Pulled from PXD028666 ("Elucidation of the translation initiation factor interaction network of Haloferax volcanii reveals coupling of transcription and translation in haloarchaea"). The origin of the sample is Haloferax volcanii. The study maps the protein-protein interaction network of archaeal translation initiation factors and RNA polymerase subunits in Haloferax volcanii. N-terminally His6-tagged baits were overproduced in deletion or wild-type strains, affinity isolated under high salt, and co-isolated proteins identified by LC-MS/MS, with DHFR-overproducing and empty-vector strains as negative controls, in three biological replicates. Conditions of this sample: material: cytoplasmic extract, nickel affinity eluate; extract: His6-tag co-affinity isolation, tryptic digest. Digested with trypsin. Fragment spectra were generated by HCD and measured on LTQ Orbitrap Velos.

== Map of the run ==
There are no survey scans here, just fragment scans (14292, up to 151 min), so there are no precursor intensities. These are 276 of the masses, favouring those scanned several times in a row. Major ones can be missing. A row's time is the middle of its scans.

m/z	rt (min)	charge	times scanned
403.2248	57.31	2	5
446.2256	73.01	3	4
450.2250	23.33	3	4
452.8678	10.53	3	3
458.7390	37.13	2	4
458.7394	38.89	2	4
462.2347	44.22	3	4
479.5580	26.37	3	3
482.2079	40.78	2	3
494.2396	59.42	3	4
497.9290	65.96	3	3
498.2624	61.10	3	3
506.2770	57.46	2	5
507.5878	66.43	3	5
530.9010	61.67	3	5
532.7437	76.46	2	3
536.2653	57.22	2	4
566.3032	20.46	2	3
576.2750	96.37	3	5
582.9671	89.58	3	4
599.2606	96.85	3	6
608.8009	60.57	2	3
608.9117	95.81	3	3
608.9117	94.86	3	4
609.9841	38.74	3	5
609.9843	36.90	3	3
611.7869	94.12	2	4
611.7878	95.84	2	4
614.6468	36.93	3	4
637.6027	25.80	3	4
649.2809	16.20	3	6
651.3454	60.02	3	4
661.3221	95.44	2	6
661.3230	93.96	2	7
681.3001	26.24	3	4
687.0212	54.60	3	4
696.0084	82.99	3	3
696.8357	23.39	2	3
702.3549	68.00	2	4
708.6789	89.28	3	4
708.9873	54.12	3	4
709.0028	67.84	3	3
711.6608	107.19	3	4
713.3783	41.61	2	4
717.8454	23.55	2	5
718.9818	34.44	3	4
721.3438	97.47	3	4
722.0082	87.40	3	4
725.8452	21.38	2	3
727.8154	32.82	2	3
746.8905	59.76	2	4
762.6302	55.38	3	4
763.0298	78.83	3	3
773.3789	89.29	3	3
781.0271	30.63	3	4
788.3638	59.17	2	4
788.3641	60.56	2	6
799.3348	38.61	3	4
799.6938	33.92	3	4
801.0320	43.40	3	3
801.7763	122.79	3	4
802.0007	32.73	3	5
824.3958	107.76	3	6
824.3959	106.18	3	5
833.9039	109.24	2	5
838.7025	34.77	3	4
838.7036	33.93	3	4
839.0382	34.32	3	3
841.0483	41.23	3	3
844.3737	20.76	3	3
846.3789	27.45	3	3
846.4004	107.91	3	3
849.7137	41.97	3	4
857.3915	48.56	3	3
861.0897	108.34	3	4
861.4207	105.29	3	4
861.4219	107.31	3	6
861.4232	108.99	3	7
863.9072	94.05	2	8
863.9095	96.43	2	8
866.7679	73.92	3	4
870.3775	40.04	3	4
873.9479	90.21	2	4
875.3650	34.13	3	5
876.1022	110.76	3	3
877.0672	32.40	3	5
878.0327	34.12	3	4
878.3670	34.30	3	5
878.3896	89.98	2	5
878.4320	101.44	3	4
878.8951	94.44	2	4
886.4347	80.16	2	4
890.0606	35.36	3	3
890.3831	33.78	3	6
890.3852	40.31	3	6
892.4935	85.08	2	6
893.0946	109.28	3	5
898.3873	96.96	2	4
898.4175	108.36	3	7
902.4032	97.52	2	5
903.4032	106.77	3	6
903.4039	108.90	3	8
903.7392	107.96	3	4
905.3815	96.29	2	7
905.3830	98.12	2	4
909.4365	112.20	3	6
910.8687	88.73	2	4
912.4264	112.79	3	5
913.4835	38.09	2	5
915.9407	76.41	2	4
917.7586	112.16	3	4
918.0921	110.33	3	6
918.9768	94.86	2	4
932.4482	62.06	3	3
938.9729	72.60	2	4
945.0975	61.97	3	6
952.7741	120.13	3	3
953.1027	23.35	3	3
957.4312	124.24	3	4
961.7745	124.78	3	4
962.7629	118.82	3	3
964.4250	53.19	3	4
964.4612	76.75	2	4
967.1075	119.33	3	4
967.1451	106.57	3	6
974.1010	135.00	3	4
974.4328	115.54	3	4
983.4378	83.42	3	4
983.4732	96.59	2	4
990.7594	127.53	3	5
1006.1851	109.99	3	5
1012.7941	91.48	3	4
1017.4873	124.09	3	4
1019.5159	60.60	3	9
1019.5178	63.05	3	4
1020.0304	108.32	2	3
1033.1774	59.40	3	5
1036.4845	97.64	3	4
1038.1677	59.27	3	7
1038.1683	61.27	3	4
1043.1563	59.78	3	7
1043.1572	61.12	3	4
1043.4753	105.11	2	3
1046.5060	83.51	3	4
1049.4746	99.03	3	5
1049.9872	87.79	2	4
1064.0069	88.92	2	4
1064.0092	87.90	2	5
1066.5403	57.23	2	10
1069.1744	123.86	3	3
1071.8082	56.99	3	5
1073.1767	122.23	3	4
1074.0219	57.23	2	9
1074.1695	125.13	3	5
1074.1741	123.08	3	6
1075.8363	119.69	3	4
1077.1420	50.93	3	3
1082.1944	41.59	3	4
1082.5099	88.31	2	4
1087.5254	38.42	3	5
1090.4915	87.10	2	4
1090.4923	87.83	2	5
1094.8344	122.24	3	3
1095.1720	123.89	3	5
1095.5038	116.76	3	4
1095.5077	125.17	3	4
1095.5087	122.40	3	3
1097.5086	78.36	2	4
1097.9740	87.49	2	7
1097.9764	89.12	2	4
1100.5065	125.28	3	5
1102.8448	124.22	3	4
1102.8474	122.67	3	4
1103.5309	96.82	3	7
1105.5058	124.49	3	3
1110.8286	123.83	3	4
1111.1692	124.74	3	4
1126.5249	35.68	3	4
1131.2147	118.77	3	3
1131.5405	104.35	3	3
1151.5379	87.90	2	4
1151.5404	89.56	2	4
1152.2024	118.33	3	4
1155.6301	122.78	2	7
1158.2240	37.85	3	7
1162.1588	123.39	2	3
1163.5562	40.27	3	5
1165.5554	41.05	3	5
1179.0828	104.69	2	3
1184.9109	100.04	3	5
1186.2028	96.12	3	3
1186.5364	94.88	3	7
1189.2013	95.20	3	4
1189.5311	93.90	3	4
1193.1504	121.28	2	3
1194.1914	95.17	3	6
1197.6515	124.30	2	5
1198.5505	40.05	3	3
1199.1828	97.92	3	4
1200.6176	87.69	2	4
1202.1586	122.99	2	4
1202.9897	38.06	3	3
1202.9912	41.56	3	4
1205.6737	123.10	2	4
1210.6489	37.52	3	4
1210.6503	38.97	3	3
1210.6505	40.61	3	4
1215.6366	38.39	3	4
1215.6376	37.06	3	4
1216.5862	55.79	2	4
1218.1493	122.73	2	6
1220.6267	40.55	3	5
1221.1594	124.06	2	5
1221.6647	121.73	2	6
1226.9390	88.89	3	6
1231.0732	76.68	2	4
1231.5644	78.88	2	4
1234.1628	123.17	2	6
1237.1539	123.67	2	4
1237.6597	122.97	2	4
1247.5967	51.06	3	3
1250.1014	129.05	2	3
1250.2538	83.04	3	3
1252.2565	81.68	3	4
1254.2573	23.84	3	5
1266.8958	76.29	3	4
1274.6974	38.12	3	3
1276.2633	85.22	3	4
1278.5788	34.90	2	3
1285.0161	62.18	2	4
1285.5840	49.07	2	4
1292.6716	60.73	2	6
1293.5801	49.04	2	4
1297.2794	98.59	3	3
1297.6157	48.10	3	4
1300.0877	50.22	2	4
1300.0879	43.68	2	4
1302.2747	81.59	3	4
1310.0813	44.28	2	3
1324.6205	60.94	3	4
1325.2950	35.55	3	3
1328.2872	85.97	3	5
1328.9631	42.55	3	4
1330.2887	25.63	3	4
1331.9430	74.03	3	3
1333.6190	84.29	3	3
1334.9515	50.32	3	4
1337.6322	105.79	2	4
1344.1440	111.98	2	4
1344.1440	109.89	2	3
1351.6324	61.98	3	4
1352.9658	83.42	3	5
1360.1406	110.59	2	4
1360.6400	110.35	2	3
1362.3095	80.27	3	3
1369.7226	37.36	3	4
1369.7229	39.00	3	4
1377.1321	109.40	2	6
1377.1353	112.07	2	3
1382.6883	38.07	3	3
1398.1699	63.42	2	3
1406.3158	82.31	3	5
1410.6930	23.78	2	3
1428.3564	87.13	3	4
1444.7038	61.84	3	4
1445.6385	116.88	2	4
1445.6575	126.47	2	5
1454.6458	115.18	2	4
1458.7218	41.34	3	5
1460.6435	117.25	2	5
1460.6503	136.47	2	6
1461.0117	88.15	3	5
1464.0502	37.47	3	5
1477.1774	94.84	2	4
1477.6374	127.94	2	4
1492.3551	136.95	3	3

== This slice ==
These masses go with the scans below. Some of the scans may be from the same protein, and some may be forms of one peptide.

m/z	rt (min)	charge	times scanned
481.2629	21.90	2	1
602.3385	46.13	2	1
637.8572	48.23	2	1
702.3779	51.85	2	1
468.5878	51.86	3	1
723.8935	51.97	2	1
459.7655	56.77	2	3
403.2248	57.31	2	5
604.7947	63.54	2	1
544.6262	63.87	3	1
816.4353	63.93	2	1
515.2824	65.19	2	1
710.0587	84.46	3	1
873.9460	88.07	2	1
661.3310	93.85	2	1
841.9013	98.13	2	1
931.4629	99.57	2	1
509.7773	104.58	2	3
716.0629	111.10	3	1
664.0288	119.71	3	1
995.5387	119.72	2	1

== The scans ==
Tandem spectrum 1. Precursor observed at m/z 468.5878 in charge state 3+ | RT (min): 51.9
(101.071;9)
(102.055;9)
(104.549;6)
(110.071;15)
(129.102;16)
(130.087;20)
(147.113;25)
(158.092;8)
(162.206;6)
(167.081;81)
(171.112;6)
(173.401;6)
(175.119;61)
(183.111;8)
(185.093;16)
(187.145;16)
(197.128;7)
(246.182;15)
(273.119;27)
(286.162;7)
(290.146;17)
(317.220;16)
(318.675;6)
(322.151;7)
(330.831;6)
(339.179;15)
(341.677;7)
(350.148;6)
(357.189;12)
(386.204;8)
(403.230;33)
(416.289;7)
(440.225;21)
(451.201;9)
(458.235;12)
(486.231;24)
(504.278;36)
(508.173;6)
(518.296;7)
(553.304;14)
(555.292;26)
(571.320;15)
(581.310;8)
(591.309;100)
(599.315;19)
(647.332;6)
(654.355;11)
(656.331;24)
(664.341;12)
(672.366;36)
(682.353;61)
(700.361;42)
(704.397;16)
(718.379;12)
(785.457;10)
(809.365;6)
Best match: EARELTLSTIDR [very strong, 99%]
Source protein: Translation initiation factor eIF-2B (FQA18_04565, A0A6C0UW22)
Peak assignments:
102.055 a1
158.092 y1-NH3
175.119 y1
273.119 y2-NH3
290.146 y2
339.179 b3-H2O
341.677 b6-H2O(2+)
357.189 b3
386.204 y3-NH3
403.230 y3
458.235 a4
486.231 b4
504.278 y4
571.320 a5
581.310 b5-H2O
591.309 y5
599.315 b5
672.366 a6
682.353 b6-H2O
700.361 b6
704.397 y6

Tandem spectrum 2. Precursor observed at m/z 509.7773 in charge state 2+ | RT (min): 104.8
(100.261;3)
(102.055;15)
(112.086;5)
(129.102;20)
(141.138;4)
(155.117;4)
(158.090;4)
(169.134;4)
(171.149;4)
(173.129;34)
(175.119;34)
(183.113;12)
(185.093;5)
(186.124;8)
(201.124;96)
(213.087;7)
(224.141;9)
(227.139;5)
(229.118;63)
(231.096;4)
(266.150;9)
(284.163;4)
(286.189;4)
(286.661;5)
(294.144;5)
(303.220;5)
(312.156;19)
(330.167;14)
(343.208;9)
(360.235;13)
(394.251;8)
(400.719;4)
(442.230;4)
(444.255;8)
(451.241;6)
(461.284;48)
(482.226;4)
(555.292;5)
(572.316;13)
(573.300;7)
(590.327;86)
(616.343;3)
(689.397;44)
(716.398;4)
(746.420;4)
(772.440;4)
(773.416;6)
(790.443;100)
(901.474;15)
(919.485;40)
Best match: VETVETGKR [strong, 90%]
Source protein: Translation initiation factor eIF-2B (FQA18_04565, A0A6C0UW22)
Peak assignments:
102.055 Imm-E
112.086 Imm-R-NH3
175.119 y1
186.124 int. GK
201.124 a2
213.087 int. ET-H2O
229.118 b2
231.096 int. ET
286.189 y2-NH3
286.661 y5-H2O(2+)
312.156 b3-H2O
330.167 b3
343.208 y3-NH3
360.235 y3
444.255 y4-NH3
451.241 y8-H2O(2+)
461.284 y4
572.316 y5-H2O
573.300 y5-NH3
590.327 y5
689.397 y6
773.416 y7-NH3
790.443 y7
901.474 y8-H2O
919.485 y8

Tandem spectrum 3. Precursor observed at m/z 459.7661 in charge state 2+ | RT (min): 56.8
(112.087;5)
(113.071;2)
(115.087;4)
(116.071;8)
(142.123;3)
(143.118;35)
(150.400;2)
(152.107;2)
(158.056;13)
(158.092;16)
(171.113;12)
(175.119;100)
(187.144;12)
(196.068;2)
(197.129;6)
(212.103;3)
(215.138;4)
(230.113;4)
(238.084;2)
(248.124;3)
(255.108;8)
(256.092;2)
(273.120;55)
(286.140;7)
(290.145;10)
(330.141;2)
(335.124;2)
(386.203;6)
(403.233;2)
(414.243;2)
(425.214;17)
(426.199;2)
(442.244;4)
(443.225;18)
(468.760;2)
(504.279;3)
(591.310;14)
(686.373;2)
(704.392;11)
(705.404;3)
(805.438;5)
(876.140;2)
Compared with scan 1, the neutral mass is about 485.22 Da lighter. The peaks in common include scan 1's y1, y2, y3, y4, y5 and y6. Moved by the same mass: scan 1's b6 to 215.138 (b2 here).
Best match: LTLSTIDR [very strong, 99%]
Source protein: Translation initiation factor eIF-2B (FQA18_04565, A0A6C0UW22)
Peak assignments:
112.087 Imm-R-NH3
158.092 y1-NH3
175.119 y1
187.144 a2
197.129 b2-H2O
215.138 b2
273.120 y2-NH3
290.145 y2
386.203 y3-NH3
403.233 y3
504.279 y4
591.310 y5
686.373 y6-H2O
704.392 y6
805.438 y7

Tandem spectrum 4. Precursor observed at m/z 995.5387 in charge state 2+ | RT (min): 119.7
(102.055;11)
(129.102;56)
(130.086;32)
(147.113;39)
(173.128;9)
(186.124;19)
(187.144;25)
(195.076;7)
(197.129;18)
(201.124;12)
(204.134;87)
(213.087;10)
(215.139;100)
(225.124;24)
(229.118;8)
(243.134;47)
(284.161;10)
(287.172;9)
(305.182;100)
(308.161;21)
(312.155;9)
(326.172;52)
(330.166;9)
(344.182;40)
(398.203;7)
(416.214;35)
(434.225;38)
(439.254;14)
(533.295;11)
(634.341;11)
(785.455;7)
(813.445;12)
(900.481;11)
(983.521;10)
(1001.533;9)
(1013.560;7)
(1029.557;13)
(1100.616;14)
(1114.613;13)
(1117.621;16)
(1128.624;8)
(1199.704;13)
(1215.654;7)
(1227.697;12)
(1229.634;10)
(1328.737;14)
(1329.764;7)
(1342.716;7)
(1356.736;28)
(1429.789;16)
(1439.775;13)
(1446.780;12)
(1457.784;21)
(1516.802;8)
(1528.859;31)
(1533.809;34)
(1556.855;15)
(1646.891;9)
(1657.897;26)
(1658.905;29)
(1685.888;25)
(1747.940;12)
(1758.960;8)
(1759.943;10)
Best match: ELTLSTIDRVVETVETGK [very strong, 99%]
Source protein: Translation initiation factor eIF-2B (FQA18_04565, A0A6C0UW22)
Peak assignments:
102.055 a1
129.102 y1-H2O
130.086 y1-NH3
147.113 y1
173.128 int. LS-CO
186.124 y2-H2O
201.124 int. LS
204.134 y2
215.139 a2
225.124 b2-H2O
229.118 int. ID
243.134 b2
287.172 y3-H2O
305.182 y3
312.155 int. TID-H2O
326.172 b3-H2O
330.166 int. TID
344.182 b3
416.214 y4-H2O
434.225 y4
439.254 b4-H2O
533.295 y5
634.341 y6
1029.557 b9
1117.621 y10
1128.624 b10
1199.704 a11
1227.697 b11
1328.737 a12
1356.736 b12
1429.789 a13
1439.775 b13-H2O
1446.780 y13
1457.784 b13
1528.859 a14
1533.809 y14
1556.855 b14
1646.891 y15
1657.897 a15
1658.905 a15 iso1
1685.888 b15
1747.940 y16

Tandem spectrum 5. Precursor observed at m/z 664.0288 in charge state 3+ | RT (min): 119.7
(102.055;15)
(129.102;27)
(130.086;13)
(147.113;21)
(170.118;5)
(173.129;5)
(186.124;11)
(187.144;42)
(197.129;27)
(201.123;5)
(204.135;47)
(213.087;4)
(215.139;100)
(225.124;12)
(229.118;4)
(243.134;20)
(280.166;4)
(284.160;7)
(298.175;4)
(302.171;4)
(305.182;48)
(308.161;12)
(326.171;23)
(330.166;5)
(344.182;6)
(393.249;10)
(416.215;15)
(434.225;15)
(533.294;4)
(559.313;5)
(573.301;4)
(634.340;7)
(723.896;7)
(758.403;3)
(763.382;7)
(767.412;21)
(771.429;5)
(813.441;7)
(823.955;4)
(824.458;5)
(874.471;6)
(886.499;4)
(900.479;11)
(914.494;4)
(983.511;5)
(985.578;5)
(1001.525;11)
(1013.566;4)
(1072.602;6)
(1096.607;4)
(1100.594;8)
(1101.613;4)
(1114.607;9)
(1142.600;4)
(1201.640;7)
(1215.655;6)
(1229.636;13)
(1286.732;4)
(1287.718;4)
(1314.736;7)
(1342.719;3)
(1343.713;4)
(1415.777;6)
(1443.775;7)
The same neutral mass as scan 4, in a different charge state and at about the same time. Shared peaks include that scan's b2, b3, y1, y2, y3, y4, y5 and y6.
Best match: ELTLSTIDRVVETVETGK [very strong, 99%]
Source protein: Translation initiation factor eIF-2B (FQA18_04565, A0A6C0UW22)
Peak assignments:
102.055 a1
129.102 y1-H2O
130.086 y1-NH3
147.113 y1
173.129 int. LS-CO
186.124 y2-H2O
201.123 int. LS
204.135 y2
215.139 a2
225.124 b2-H2O
229.118 int. ID
243.134 b2
284.160 int. TLS-H2O
302.171 int. TLS
305.182 y3
326.171 b3-H2O
330.166 int. TID
344.182 b3
416.215 y4-H2O
434.225 y4
533.294 y5
559.313 y10(2+)
634.340 y6
723.896 y13(2+)
758.403 y14-H2O(2+)
763.382 y7
767.412 y14(2+)
823.955 y15(2+)
824.458 y15(2+) iso1
874.471 y16(2+)
1100.594 y10-NH3

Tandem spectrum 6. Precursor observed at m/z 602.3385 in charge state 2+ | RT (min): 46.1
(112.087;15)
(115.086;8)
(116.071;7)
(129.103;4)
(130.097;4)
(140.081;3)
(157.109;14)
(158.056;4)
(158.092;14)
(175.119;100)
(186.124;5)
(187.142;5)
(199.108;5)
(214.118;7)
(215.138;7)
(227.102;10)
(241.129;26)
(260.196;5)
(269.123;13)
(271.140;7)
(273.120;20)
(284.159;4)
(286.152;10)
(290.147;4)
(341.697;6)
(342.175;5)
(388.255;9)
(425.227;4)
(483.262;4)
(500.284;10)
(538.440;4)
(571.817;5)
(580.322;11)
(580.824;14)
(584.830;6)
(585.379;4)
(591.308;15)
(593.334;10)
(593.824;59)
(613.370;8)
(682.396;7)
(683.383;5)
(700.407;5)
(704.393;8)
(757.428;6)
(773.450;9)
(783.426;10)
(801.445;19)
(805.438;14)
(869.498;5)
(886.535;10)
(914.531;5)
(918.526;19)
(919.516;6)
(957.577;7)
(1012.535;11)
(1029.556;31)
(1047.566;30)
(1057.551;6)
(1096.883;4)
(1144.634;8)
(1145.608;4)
Relative to scan 1, this peptide measures about 200.08 Da lighter. The peaks in common include scan 1's y1, y2, y5 and y6. Shifted by that mass: scan 1's b4 to 286.152 (b2 here), b6 to 500.284 (b4 here).
Best match: RELTLSTIDR [very strong, 99%]
Source protein: Translation initiation factor eIF-2B (FQA18_04565, A0A6C0UW22)
Peak assignments:
112.087 Imm-R-NH3
157.109 y1-H2O
158.092 y1-NH3
175.119 y1
187.142 int. LT-CO
215.138 int. LT
269.123 b2-NH3
273.120 y2-NH3
286.152 b2
290.147 y2
341.697 b6-H2O(2+)
483.262 b4-NH3
500.284 b4
591.308 y5
593.334 prec-H2O(2+)
593.824 prec-NH3(2+)
613.370 b5
682.396 b6-H2O
700.407 b6
704.393 y6
773.450 a7
783.426 b7-H2O
801.445 b7
805.438 y7
886.535 a8
914.531 b8
918.526 y8
1012.535 b9-NH3
1029.556 b9
1047.566 y9

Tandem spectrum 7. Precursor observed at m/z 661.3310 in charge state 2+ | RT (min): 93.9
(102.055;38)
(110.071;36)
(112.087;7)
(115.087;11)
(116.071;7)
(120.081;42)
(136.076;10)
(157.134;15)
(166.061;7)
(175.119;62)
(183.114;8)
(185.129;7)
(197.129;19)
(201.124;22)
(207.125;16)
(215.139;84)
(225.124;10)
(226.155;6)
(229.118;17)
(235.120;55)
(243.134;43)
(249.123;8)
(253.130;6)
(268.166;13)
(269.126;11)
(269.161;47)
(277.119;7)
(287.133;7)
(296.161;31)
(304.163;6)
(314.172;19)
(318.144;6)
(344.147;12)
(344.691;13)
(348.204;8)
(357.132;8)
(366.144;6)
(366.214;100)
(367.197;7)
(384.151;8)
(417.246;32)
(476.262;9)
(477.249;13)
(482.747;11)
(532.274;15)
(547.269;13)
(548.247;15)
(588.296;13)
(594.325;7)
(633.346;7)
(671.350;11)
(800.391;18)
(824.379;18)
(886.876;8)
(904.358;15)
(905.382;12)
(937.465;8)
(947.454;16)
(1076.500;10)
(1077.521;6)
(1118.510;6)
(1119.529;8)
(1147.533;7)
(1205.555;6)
Best match: ELAAIDDVEPHL [strong, 90%]
Source protein: Translation initiation factor eIF-2B (FQA18_04565, A0A6C0UW22)
Peak assignments:
102.055 a1
110.071 Imm-H
157.134 int. LA-CO
185.129 int. LA
201.124 int. ID-CO
207.125 int. PH-CO
215.139 a2
225.124 b2-H2O
229.118 int. ID
235.120 int. PH
243.134 b2
269.161 y2
296.161 b3-H2O
314.172 b3
344.147 int. IDD
348.204 y3-H2O
366.214 y3
367.197 b4-H2O
477.249 y4-H2O
594.325 y5
824.379 y7
937.465 y8

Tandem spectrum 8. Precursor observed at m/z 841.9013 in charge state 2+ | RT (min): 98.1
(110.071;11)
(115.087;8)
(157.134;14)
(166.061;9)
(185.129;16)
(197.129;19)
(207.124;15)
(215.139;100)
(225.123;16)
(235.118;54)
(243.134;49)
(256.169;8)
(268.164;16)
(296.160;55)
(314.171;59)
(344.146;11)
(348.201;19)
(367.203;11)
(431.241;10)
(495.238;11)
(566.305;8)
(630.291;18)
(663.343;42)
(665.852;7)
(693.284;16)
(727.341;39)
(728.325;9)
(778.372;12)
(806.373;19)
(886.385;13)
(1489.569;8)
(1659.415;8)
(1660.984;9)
Compared with scan 7, this peptide measures about 361.14 Da heavier. Shared peaks include scan 7's b2 and b3. Moved by the same mass: that scan's y2 to 630.291 (y5 here), y3 to 727.341 (y6 here).
Best match: ELAAIDDVEPHLM(+15.99)VD [moderate, 80%]; or other [very weak, 20%]
Source protein: Translation initiation factor eIF-2B (FQA18_04565, A0A6C0UW22), if the peptide is right
Peak assignments:
110.071 Imm-H
157.134 int. LA-CO
185.129 int. LA
207.124 int. PH-CO
215.139 a2
225.123 b2-H2O
235.118 int. PH
243.134 b2
296.160 b3-H2O
314.171 b3
344.146 int. IDD
348.201 int. PHL
367.203 b4-H2O
495.238 int. PHLM(+15.99)
630.291 y5
663.343 y6-CH4SO
727.341 y6

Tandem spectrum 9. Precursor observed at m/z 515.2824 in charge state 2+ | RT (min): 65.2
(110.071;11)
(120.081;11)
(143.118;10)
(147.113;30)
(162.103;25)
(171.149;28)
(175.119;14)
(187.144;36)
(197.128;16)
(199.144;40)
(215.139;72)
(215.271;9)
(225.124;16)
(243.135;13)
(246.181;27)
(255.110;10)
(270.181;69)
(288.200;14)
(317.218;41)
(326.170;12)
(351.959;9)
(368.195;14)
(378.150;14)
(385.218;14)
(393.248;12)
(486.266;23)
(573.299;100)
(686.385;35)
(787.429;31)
Relative to scan 4, this peptide measures about 960.51 Da lighter. Recurring here: scan 4's b2. Shifted by that mass: scan 4's y13 to 486.266 (y4 here), y14 to 573.299 (y5 here), y15 to 686.385 (y6 here), y16 to 787.429 (y7 here).
Best match: ELTLSTID(-18.01)R [strong, 90%]
Source protein: Translation initiation factor eIF-2B (FQA18_04565, A0A6C0UW22)
Peak assignments:
175.119 y1
215.139 a2
225.124 b2-H2O
243.135 b2
255.110 y2-NH3
326.170 b3-H2O
368.195 y3-NH3
385.218 y3
486.266 y4
573.299 y5
686.385 y6
787.429 y7

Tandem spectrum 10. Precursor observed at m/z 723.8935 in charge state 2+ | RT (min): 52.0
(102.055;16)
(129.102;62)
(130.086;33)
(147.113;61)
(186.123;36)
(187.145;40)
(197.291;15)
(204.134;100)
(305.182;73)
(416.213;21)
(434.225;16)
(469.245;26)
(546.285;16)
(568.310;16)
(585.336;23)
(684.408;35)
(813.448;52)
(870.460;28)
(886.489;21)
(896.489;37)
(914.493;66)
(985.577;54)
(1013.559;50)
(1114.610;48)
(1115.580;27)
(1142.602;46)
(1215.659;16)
Compared with scan 4, this peptide measures about 543.29 Da lighter. Recurring here: that scan's y1, y2, y3 and y4. Shifted by that mass: scan 4's b10 to 585.336 (b5 here), b11 to 684.408 (b6 here), b12 to 813.448 (b7 here), b13 to 914.493 (b8 here), b14 to 1013.559 (b9 here).
Best match: TIDRVVETVETGK [very strong, 99%]
Source protein: Translation initiation factor eIF-2B (FQA18_04565, A0A6C0UW22)
Peak assignments:
102.055 Imm-E
129.102 y1-H2O
130.086 y1-NH3
147.113 y1
186.123 y2-H2O
187.145 a2
204.134 y2
305.182 y3
416.213 y4-H2O
434.225 y4
469.245 b4-NH3
568.310 b5-NH3
585.336 b5
684.408 b6
813.448 b7
896.489 b8-H2O
914.493 b8
1013.559 b9
1114.610 a10
1142.602 b10

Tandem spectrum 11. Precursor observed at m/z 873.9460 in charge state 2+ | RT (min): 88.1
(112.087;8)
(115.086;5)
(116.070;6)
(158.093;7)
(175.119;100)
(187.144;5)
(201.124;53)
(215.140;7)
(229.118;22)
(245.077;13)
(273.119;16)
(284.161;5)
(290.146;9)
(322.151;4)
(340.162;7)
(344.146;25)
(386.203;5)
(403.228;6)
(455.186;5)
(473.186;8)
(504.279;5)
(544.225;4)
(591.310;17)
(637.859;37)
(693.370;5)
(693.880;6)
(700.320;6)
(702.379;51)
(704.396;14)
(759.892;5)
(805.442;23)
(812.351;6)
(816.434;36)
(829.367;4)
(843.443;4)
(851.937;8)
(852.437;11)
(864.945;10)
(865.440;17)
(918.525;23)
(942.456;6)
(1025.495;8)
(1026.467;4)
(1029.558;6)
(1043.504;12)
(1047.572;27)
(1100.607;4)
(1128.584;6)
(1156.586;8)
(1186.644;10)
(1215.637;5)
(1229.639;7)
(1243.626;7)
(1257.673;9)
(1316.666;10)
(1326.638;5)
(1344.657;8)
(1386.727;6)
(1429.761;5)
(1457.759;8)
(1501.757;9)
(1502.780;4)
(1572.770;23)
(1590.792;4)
Compared with scan 1, this peptide measures about 343.14 Da heavier. Shared peaks include that scan's y1, y2, y3, y4, y5 and y6. Moved by the same mass: that scan's b3 to 700.320 (b6 here), b4 to 829.367 (b7 here), b5 to 942.456 (b8 here), b6 to 1043.504 (b9 here).
Best match: DLDEARELTLSTIDR [very strong, 99%]
Source protein: Translation initiation factor eIF-2B (FQA18_04565, A0A6C0UW22)
Peak assignments:
112.087 Imm-R-NH3
158.093 y1-NH3
175.119 y1
187.144 int. LT-CO
201.124 a2
215.140 int. LT
229.118 b2
245.077 int. DE
273.119 y2-NH3
290.146 y2
344.146 b3
386.203 y3-NH3
403.228 y3
473.186 b4
504.279 y4
544.225 b5
591.310 y5
637.859 y11(2+)
693.370 y12-H2O(2+)
700.320 b6
702.379 y12(2+)
704.396 y6
759.892 y13(2+)
805.442 y7
812.351 b7-NH3
816.434 y14(2+)
829.367 b7
864.945 prec-H2O(2+)
865.440 prec-NH3(2+)
918.525 y8
942.456 b8
1025.495 b9-H2O
1026.467 b9-NH3
1029.558 y9-H2O
1043.504 b9
1047.572 y9
1128.584 a10
1156.586 b10
1186.644 y10-NH3
1243.626 b11
1257.673 y11-NH3
1316.666 a12
1344.657 b12
1386.727 y12-NH3
1429.761 a13
1457.759 b13
1501.757 y13-NH3
1572.770 b14

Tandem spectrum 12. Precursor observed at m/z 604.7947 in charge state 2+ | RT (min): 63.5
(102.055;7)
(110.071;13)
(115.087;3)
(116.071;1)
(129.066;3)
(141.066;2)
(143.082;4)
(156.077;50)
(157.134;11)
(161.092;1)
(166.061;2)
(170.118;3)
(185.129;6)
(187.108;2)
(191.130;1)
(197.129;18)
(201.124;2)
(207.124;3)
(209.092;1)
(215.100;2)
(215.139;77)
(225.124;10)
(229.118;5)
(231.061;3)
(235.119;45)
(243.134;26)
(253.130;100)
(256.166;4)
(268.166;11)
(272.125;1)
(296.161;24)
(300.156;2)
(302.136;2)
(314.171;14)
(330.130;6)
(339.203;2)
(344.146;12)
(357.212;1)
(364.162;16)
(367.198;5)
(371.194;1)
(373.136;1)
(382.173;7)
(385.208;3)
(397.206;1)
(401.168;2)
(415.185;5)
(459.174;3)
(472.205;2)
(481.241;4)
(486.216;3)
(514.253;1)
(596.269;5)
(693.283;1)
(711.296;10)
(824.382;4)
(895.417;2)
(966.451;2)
Relative to scan 7, this peptide measures about 113.07 Da lighter. The peaks in common include scan 7's b2 and b3. Moved by the same mass: that scan's y5 to 481.241 (y4 here), y7 to 711.296 (y6 here), y8 to 824.382 (y7 here).
Best match: ELAAIDDVEPH [very strong, 99%]
Source protein: Translation initiation factor eIF-2B (FQA18_04565, A0A6C0UW22)
Peak assignments:
102.055 a1
110.071 Imm-H
115.087 int. AA-CO
143.082 int. AA
156.077 y1
157.134 int. LA-CO
185.129 int. LA
201.124 int. ID-CO
215.139 a2
225.124 b2-H2O
229.118 int. ID
231.061 int. DD
235.119 y2-H2O
243.134 b2
253.130 y2
256.166 int. LAA
296.161 b3-H2O
300.156 int. AID
314.171 b3
330.130 int. DDV
344.146 int. IDD
357.212 a4
364.162 y3-H2O
367.198 b4-H2O
371.194 int. AAID
382.173 y3
385.208 b4
415.185 int. AIDD
459.174 int. DDVE
481.241 y4
596.269 y5
693.283 y6-H2O
711.296 y6
824.382 y7
895.417 y8
966.451 y9

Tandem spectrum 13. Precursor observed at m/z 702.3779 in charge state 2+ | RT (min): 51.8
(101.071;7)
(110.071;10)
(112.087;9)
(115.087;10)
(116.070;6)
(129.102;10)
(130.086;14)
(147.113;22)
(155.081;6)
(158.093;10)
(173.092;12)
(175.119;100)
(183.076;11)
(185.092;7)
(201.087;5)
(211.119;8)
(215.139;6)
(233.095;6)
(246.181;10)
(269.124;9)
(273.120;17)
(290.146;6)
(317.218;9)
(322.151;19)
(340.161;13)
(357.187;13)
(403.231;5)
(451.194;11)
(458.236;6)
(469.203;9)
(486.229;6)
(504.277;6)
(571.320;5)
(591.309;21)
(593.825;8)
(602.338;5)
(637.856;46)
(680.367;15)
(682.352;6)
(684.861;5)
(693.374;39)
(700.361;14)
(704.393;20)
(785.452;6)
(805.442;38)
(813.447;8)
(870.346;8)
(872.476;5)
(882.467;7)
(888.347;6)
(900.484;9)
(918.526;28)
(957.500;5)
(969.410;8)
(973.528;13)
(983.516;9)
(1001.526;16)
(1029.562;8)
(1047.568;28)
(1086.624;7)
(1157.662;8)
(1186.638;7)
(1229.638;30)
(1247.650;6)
The same neutral mass as scan 1, in a different charge state and at about the same time. Recurring here: that scan's b4, b6, y1, y2, y3, y4, y5 and y6.
Best match: EARELTLSTIDR [very strong, 99%]
Source protein: Translation initiation factor eIF-2B (FQA18_04565, A0A6C0UW22)
Peak assignments:
112.087 Imm-R-NH3
158.093 y1-NH3
173.092 a2
175.119 y1
183.076 b2-H2O
201.087 b2
215.139 int. LT
273.120 y2-NH3
290.146 y2
340.161 b3-NH3
357.187 b3
403.231 y3
458.236 a4
469.203 b4-NH3
486.229 b4
504.277 y4
591.309 y5
593.825 y10-NH3(2+)
602.338 y10(2+)
637.856 y11(2+)
682.352 b6-H2O
693.374 prec-H2O(2+)
700.361 b6
704.393 y6
785.452 a7
805.442 y7
813.447 b7
882.467 b8-H2O
900.484 b8
918.526 y8
973.528 a9
983.516 b9-H2O
1001.526 b9
1029.562 y9-H2O
1047.568 y9
1186.638 y10-NH3
1229.638 b11

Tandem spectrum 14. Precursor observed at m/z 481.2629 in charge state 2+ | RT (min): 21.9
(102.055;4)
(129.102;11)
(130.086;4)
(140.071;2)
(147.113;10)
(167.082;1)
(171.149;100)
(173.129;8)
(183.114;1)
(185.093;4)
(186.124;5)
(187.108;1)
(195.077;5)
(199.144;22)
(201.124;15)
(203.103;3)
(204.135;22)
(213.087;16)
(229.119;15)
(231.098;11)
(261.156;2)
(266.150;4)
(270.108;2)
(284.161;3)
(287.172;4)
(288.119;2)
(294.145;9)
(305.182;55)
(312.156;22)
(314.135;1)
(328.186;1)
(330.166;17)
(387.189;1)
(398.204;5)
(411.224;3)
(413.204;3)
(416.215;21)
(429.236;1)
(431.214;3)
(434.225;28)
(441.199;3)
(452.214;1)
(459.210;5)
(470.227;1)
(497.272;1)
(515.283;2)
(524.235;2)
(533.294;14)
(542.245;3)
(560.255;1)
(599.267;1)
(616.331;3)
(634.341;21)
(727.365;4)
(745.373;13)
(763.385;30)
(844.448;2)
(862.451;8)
Compared with scan 10, this peptide measures about 485.26 Da lighter. Recurring here: scan 10's y1, y2, y3 and y4. Shifted by that mass: that scan's b6 to 199.144 (b2 here), b7 to 328.186 (b3 here), b8 to 429.236 (b4 here).
Best match: VVETVETGK [very strong, 99%]
Source protein: Translation initiation factor eIF-2B (FQA18_04565, A0A6C0UW22)
Peak assignments:
102.055 Imm-E
129.102 y1-H2O
130.086 y1-NH3
147.113 y1
171.149 a2
173.129 int. TV-CO
183.114 int. TV-H2O
186.124 y2-H2O
187.108 y2-NH3
199.144 b2
201.124 int. TV
203.103 int. ET-CO
204.135 y2
213.087 int. ET-H2O
229.119 int. VE
231.098 int. ET
270.108 int. ETG-H2O
287.172 y3-H2O
288.119 int. ETG
305.182 y3
312.156 int. VET-H2O
328.186 b3
330.166 int. VET
387.189 int. VETG
411.224 b4-H2O
416.215 y4-H2O
429.236 b4
431.214 int. TVET
434.225 y4
459.210 int. ETVE
515.283 y5-H2O
533.294 y5
616.331 y6-H2O
634.341 y6
745.373 y7-H2O
763.385 y7
844.448 y8-H2O
862.451 y8

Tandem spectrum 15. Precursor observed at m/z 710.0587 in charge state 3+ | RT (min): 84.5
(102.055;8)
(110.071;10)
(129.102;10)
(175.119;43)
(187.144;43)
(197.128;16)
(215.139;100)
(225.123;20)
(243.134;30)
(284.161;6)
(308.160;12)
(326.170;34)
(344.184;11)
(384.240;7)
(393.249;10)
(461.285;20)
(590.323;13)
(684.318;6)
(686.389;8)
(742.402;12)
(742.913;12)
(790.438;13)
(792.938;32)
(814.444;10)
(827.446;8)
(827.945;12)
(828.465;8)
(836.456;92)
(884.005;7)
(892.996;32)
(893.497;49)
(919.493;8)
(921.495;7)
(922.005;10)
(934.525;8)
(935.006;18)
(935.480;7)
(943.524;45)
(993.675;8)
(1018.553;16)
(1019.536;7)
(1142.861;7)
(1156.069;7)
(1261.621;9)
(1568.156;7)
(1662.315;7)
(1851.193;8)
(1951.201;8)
Compared with scan 5, the neutral mass is about 138.09 Da heavier. Shared peaks include that scan's b2 and b3. Shifted by that mass, divided by the ion's charge: that scan's y13(2+) to 792.938 (y14(2+) here), y14(2+) to 836.456 (y15(2+) here), y15(2+) to 892.996 (y16(2+) here), y16(2+) to 943.524 (y17(2+) here).
Best match: ELTLSTID(-18.01)RVVETVETGKR [moderate, 80%]; or other [very weak, 20%]
Source protein: Translation initiation factor eIF-2B (FQA18_04565, A0A6C0UW22), if the peptide is right
Peak assignments:
102.055 a1
175.119 y1
215.139 a2
225.123 b2-H2O
243.134 b2
326.170 b3-H2O
344.184 b3
461.285 y4
590.323 y5
742.402 y13(2+)
790.438 y7
792.938 y14(2+)
827.446 y15-H2O(2+)
827.945 y15-NH3(2+)
836.456 y15(2+)
884.005 y16-H2O(2+)
892.996 y16(2+)
893.497 y16(2+) iso1
919.493 y8
934.525 y17-H2O(2+)
935.006 y17-NH3(2+)
943.524 y17(2+)
1018.553 y9

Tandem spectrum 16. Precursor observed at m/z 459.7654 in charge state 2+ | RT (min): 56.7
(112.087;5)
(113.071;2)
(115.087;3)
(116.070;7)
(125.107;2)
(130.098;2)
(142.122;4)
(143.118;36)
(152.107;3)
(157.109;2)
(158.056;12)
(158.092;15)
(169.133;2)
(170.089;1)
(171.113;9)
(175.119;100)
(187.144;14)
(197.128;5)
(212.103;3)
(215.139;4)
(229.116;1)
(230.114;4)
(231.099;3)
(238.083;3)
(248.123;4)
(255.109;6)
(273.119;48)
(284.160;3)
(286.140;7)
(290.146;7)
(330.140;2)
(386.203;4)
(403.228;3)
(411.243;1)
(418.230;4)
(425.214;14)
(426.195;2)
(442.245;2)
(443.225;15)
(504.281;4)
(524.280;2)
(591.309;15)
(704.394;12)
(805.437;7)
Same precursor as scan 3 and at about the same time. The peaks in common include that scan's b2, y1, y2, y3, y4, y5, y6 and y7.
Best match: LTLSTIDR [very strong, 99%]
Source protein: Translation initiation factor eIF-2B (FQA18_04565, A0A6C0UW22)
Peak assignments:
112.087 Imm-R-NH3
157.109 y1-H2O
158.092 y1-NH3
175.119 y1
187.144 a2
197.128 b2-H2O
215.139 b2
229.116 int. ID
273.119 y2-NH3
290.146 y2
386.203 y3-NH3
403.228 y3
504.281 y4
591.309 y5
704.394 y6
805.437 y7

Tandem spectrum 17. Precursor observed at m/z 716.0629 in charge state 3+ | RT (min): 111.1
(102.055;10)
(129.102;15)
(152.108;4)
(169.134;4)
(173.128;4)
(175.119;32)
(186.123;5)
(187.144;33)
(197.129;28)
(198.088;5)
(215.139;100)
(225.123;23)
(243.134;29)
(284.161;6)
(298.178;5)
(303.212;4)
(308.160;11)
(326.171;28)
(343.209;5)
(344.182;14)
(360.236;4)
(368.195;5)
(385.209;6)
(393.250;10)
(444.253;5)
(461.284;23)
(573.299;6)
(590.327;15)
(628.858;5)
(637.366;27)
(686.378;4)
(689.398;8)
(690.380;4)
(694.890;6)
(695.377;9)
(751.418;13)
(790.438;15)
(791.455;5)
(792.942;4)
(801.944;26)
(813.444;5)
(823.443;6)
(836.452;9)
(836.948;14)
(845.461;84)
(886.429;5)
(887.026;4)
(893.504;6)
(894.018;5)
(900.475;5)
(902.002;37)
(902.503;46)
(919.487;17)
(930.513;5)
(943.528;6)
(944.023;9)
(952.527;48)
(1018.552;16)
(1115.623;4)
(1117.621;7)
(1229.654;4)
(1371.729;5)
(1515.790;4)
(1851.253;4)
Compared with scan 5, the neutral mass is about 156.10 Da heavier. The peaks in common include that scan's b2 and b3. Shifted by that mass: that scan's y1 to 303.212 (y2 here), y2 to 360.236 (y3 here), y3 to 461.284 (y4 here), y4 to 590.327 (y5 here), y5 to 689.398 (y6 here).
Best match: ELTLSTIDRVVETVETGKR [very strong, 99%]
Source protein: Translation initiation factor eIF-2B (FQA18_04565, A0A6C0UW22)
Peak assignments:
102.055 a1
152.108 y2(2+)
175.119 y1
186.123 int. GK
215.139 a2
225.123 b2-H2O
243.134 b2
303.212 y2
326.171 b3-H2O
343.209 y3-NH3
344.182 b3
360.236 y3
444.253 y4-NH3
461.284 y4
573.299 y5-NH3
590.327 y5
628.858 y11-NH3(2+)
637.366 y11(2+)
689.398 y6
751.418 y13(2+)
790.438 y7
792.942 y14-H2O(2+)
801.944 y14(2+)
836.452 y15-H2O(2+)
836.948 y15-NH3(2+)
845.461 y15(2+)
902.002 y16(2+)
902.503 y16(2+) iso1
919.487 y8
943.528 y17-H2O(2+)
944.023 y17-NH3(2+)
952.527 y17(2+)
1018.552 y9
1117.621 y10
1371.729 y12-NH3

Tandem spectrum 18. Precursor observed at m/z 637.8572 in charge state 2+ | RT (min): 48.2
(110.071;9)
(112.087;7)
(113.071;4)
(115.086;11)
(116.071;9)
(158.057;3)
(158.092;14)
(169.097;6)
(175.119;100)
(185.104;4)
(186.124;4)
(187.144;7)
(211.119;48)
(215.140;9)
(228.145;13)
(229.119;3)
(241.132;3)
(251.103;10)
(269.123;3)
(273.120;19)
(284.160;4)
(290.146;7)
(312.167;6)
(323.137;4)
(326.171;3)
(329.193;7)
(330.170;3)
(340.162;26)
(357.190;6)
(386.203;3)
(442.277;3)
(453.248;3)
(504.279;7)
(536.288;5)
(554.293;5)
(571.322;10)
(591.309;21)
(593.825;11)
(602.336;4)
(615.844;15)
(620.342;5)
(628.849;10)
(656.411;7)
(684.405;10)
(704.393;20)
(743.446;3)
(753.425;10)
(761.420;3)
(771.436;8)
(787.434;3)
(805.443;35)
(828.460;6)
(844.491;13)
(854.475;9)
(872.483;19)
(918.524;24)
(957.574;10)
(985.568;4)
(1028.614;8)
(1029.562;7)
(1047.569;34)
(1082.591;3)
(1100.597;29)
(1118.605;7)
Against scan 6, this peptide measures about 71.04 Da heavier. The peaks in common include that scan's y1, y2, y5, y6, y7, y8 and y9. Shifted by that mass: scan 6's b2 to 357.190 (b3 here), b4 to 571.322 (b5 here), b5 to 684.405 (b6 here), b6 to 771.436 (b7 here), b7 to 872.483 (b8 here).
Best match: ARELTLSTIDR [very strong, 99%]
Source protein: Translation initiation factor eIF-2B (FQA18_04565, A0A6C0UW22)
Peak assignments:
112.087 Imm-R-NH3
158.092 y1-NH3
175.119 y1
187.144 int. LT-CO
211.119 b2-NH3
215.140 int. LT
228.145 b2
229.119 int. ID
273.120 y2-NH3
290.146 y2
329.193 a3
340.162 b3-NH3
357.190 b3
386.203 y3-NH3
453.248 b4-NH3
504.279 y4
554.293 b5-NH3
571.322 b5
591.309 y5
593.825 y10-NH3(2+)
602.336 y10(2+)
628.849 prec-H2O(2+)
656.411 a6
684.405 b6
704.393 y6
743.446 a7
753.425 b7-H2O
771.436 b7
787.434 y7-H2O
805.443 y7
844.491 a8
854.475 b8-H2O
872.483 b8
918.524 y8
957.574 a9
985.568 b9
1029.562 y9-H2O
1047.569 y9
1082.591 b10-H2O
1100.597 b10

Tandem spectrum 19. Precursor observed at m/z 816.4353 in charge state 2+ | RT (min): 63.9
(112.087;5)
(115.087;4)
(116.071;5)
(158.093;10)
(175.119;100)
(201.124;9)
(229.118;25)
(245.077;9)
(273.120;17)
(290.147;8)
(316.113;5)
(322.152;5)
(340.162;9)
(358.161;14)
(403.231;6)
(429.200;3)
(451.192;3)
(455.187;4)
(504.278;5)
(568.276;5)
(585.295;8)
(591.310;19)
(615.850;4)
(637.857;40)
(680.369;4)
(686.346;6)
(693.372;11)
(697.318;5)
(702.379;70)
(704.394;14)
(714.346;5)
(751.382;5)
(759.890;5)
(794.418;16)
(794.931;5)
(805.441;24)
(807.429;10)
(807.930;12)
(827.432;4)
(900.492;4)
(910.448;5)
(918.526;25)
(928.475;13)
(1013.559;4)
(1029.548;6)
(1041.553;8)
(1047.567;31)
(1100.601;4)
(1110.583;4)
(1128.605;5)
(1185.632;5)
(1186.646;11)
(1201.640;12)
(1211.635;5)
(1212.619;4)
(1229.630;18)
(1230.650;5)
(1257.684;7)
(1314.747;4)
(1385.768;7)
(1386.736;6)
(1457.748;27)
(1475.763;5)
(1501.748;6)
Relative to scan 11, this peptide measures about 115.02 Da lighter. Recurring here: that scan's y5, y6, y7, y8, y9, y11(2+), y12(2+) and y13(2+). Shifted by that mass: that scan's b3 to 229.118 (b2 here), b4 to 358.161 (b3 here), b5 to 429.200 (b4 here), b6 to 585.295 (b5 here), b7 to 714.346 (b6 here).
Best match: LDEARELTLSTIDR [very strong, 99%]
Source protein: Translation initiation factor eIF-2B (FQA18_04565, A0A6C0UW22)
Peak assignments:
112.087 Imm-R-NH3
158.093 y1-NH3
175.119 y1
201.124 a2
229.118 b2
245.077 int. DE
273.120 y2-NH3
290.147 y2
316.113 int. DEA
358.161 b3
403.231 y3
429.200 b4
504.278 y4
568.276 b5-NH3
585.295 b5
591.310 y5
637.857 y11(2+)
686.346 a6
693.372 y12-H2O(2+)
697.318 b6-NH3
702.379 y12(2+)
704.394 y6
714.346 b6
751.382 y13-NH3(2+)
759.890 y13(2+)
805.441 y7
807.429 prec-H2O(2+)
807.930 prec-H2O(2+) iso1
827.432 b7
918.526 y8
928.475 b8
1013.559 a9
1029.548 y9-H2O
1041.553 b9
1047.567 y9
1110.583 b10-H2O
1186.646 y10-NH3
1201.640 a11
1211.635 b11-H2O
1212.619 b11-NH3
1229.630 b11
1257.684 y11-NH3
1386.736 y12-NH3
1457.748 b13
1501.748 y13-NH3

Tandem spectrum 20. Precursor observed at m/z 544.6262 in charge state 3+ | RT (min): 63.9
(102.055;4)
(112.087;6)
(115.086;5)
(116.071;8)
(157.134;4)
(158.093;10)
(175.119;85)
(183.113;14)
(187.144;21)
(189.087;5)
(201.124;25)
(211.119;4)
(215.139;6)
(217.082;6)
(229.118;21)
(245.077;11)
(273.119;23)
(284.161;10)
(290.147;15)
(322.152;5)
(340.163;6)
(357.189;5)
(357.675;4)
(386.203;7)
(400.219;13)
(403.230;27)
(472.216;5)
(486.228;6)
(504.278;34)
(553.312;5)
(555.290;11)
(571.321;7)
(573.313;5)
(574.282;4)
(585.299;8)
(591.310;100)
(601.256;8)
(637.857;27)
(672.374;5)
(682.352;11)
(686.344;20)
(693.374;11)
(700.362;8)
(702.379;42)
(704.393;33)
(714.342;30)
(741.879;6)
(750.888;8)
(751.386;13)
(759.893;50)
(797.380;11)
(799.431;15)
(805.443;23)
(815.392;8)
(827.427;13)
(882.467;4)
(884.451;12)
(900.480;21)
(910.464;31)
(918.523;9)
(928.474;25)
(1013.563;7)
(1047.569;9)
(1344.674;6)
The same neutral mass as scan 19, in a different charge state and at about the same time. Recurring here: scan 19's y5, y6, y7, y8, y9, y11(2+), y12(2+) and y13(2+).
Best match: LDEARELTLSTIDR [very strong, 99%]
Source protein: Translation initiation factor eIF-2B (FQA18_04565, A0A6C0UW22)
Peak assignments:
102.055 Imm-E
112.087 Imm-R-NH3
158.093 y1-NH3
175.119 y1
187.144 int. LT-CO
189.087 int. ST
201.124 a2
215.139 int. LT
217.082 int. DE-CO
229.118 b2
245.077 int. DE
273.119 y2-NH3
290.147 y2
357.189 int. EAR
357.675 b6(2+)
386.203 y3-NH3
403.230 y3
472.216 int. DEAR
486.228 int. EARE
504.278 y4
574.282 y5-NH3
585.299 b5
591.310 y5
637.857 y11(2+)
686.344 a6
693.374 y12-H2O(2+)
702.379 y12(2+)
704.393 y6
714.342 b6
750.888 y13-H2O(2+)
751.386 y13-NH3(2+)
759.893 y13(2+)
799.431 a7
805.443 y7
827.427 b7
900.480 a8
910.464 b8-H2O
918.523 y8
928.474 b8
1047.569 y9

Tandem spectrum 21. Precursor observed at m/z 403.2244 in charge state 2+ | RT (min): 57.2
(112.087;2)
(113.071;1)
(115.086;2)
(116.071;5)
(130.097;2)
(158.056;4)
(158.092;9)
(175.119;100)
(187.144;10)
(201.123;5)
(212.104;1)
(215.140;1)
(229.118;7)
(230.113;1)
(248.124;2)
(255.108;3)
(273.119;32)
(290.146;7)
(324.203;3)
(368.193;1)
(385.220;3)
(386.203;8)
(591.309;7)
Against scan 16, the neutral mass is about 113.08 Da lighter. The peaks in common include that scan's y1, y2 and y5.
Best match: TLSTIDR [moderate, 75%]; or other [very weak, 25%]
Source protein: Translation initiation factor eIF-2B (FQA18_04565, A0A6C0UW22), if the peptide is right
Peak assignments:
112.087 Imm-R-NH3
158.092 y1-NH3
175.119 y1
187.144 a2
201.123 int. LS
215.140 b2
229.118 int. ID
273.119 y2-NH3
290.146 y2
385.220 y3-H2O
386.203 y3-NH3
591.309 y5

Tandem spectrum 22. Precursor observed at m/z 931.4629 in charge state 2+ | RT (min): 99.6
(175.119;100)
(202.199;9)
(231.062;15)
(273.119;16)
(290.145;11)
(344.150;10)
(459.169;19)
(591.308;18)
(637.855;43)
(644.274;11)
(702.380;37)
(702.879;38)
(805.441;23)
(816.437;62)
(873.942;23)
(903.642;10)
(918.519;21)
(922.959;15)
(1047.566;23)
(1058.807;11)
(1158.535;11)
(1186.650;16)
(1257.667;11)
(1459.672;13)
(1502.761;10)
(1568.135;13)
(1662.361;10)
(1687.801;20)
Relative to scan 11, the neutral mass is about 115.03 Da heavier. The peaks in common include scan 11's y2, y5, y7, y8, y9, y11(2+), y12(2+) and y14(2+). Shifted by that mass: that scan's b2 to 344.150 (b3 here), b3 to 459.169 (b4 here), b9 to 1158.535 (b10 here), b12 to 1459.672 (b13 here), b14 to 1687.801 (b15 here).
Best match: DDLDEARELTLSTIDR [very strong, 99%]
Source protein: Translation initiation factor eIF-2B (FQA18_04565, A0A6C0UW22)
Peak assignments:
175.119 y1
231.062 b2
273.119 y2-NH3
290.145 y2
344.150 b3
459.169 b4
591.308 y5
637.855 y11(2+)
702.380 y12(2+)
702.879 y12(2+) iso1
805.441 y7
816.437 y14(2+)
873.942 y15(2+)
918.519 y8
922.959 prec-NH3(2+)
1047.566 y9
1158.535 b10
1186.650 y10-NH3
1257.667 y11-NH3
1459.672 b13
1687.801 b15

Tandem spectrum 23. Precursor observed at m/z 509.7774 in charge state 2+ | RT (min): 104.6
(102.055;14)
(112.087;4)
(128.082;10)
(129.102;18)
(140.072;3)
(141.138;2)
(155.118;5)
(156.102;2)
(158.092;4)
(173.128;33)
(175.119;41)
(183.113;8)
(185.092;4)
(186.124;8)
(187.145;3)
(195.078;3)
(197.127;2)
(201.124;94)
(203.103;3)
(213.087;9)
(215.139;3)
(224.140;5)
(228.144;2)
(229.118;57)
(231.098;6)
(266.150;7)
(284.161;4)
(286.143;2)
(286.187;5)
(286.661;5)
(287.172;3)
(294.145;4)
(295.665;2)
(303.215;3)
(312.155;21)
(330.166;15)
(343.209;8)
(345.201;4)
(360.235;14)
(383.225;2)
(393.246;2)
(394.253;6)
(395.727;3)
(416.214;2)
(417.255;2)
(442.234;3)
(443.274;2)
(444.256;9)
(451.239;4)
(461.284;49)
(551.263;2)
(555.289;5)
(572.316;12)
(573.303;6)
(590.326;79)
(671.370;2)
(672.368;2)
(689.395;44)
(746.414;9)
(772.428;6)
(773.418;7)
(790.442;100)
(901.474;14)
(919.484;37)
The same precursor as scan 2 and at about the same time. The peaks in common include scan 2's b3, y1, y3, y4, y5, y6, y7 and y8.
Best match: VETVETGKR [strong, 90%]
Source protein: Translation initiation factor eIF-2B (FQA18_04565, A0A6C0UW22)
Peak assignments:
102.055 Imm-E
112.087 Imm-R-NH3
158.092 y1-NH3
175.119 y1
186.124 int. GK
201.124 a2
203.103 int. ET-CO
213.087 int. ET-H2O
229.118 b2
231.098 int. ET
286.187 y2-NH3
286.661 y5-H2O(2+)
287.172 int. TGK
295.665 y5(2+)
303.215 y2
312.155 b3-H2O
330.166 b3
343.209 y3-NH3
345.201 y6(2+)
360.235 y3
395.727 y7(2+)
416.214 int. ETGK
443.274 y4-H2O
444.256 y4-NH3
451.239 y8-H2O(2+)
461.284 y4
572.316 y5-H2O
573.303 y5-NH3
590.326 y5
672.368 y6-NH3
689.395 y6
772.428 y7-H2O
773.418 y7-NH3
790.442 y7
901.474 y8-H2O
919.484 y8

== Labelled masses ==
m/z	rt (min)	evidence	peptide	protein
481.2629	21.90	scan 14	VVETVETGK	Translation initiation factor eIF-2B (A0A6C0UW22)
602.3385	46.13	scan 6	RELTLSTIDR	Translation initiation factor eIF-2B (A0A6C0UW22)
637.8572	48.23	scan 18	ARELTLSTIDR	Translation initiation factor eIF-2B (A0A6C0UW22)
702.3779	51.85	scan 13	EARELTLSTIDR	Translation initiation factor eIF-2B (A0A6C0UW22)
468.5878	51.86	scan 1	EARELTLSTIDR	Translation initiation factor eIF-2B (A0A6C0UW22)
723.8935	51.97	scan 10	TIDRVVETVETGK	Translation initiation factor eIF-2B (A0A6C0UW22)
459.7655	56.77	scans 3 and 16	LTLSTIDR	Translation initiation factor eIF-2B (A0A6C0UW22)
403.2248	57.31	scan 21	TLSTIDR (uncertain)	Translation initiation factor eIF-2B (A0A6C0UW22), if the peptide is right
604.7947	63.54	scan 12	ELAAIDDVEPH	Translation initiation factor eIF-2B (A0A6C0UW22)
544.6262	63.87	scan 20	LDEARELTLSTIDR	Translation initiation factor eIF-2B (A0A6C0UW22)
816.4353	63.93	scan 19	LDEARELTLSTIDR	Translation initiation factor eIF-2B (A0A6C0UW22)
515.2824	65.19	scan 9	ELTLSTID(-18.01)R	Translation initiation factor eIF-2B (A0A6C0UW22)
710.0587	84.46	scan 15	ELTLSTID(-18.01)RVVETVETGKR (uncertain)	Translation initiation factor eIF-2B (A0A6C0UW22), if the peptide is right
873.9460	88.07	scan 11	DLDEARELTLSTIDR	Translation initiation factor eIF-2B (A0A6C0UW22)
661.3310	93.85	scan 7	ELAAIDDVEPHL	Translation initiation factor eIF-2B (A0A6C0UW22)
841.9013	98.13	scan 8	ELAAIDDVEPHLM(+15.99)VD (uncertain)	Translation initiation factor eIF-2B (A0A6C0UW22), if the peptide is right
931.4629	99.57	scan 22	DDLDEARELTLSTIDR	Translation initiation factor eIF-2B (A0A6C0UW22)
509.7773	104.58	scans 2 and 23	VETVETGKR	Translation initiation factor eIF-2B (A0A6C0UW22)
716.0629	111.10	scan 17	ELTLSTIDRVVETVETGKR	Translation initiation factor eIF-2B (A0A6C0UW22)
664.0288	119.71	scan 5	ELTLSTIDRVVETVETGK	Translation initiation factor eIF-2B (A0A6C0UW22)
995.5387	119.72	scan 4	ELTLSTIDRVVETVETGK	Translation initiation factor eIF-2B (A0A6C0UW22)

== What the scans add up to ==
- Scans 1, 2, 3, 4, 5, 6, 7, 9, 10, 11, 12, 13, 14, 16, 17, 18, 19, 20, 22 and 23: 15 peptides of Translation initiation factor eIF-2B (FQA18_04565, A0A6C0UW22). These scans cover residues 79-104 and 162-173 of its 282 residues. Scans 8, 15 and 21 may belong here too.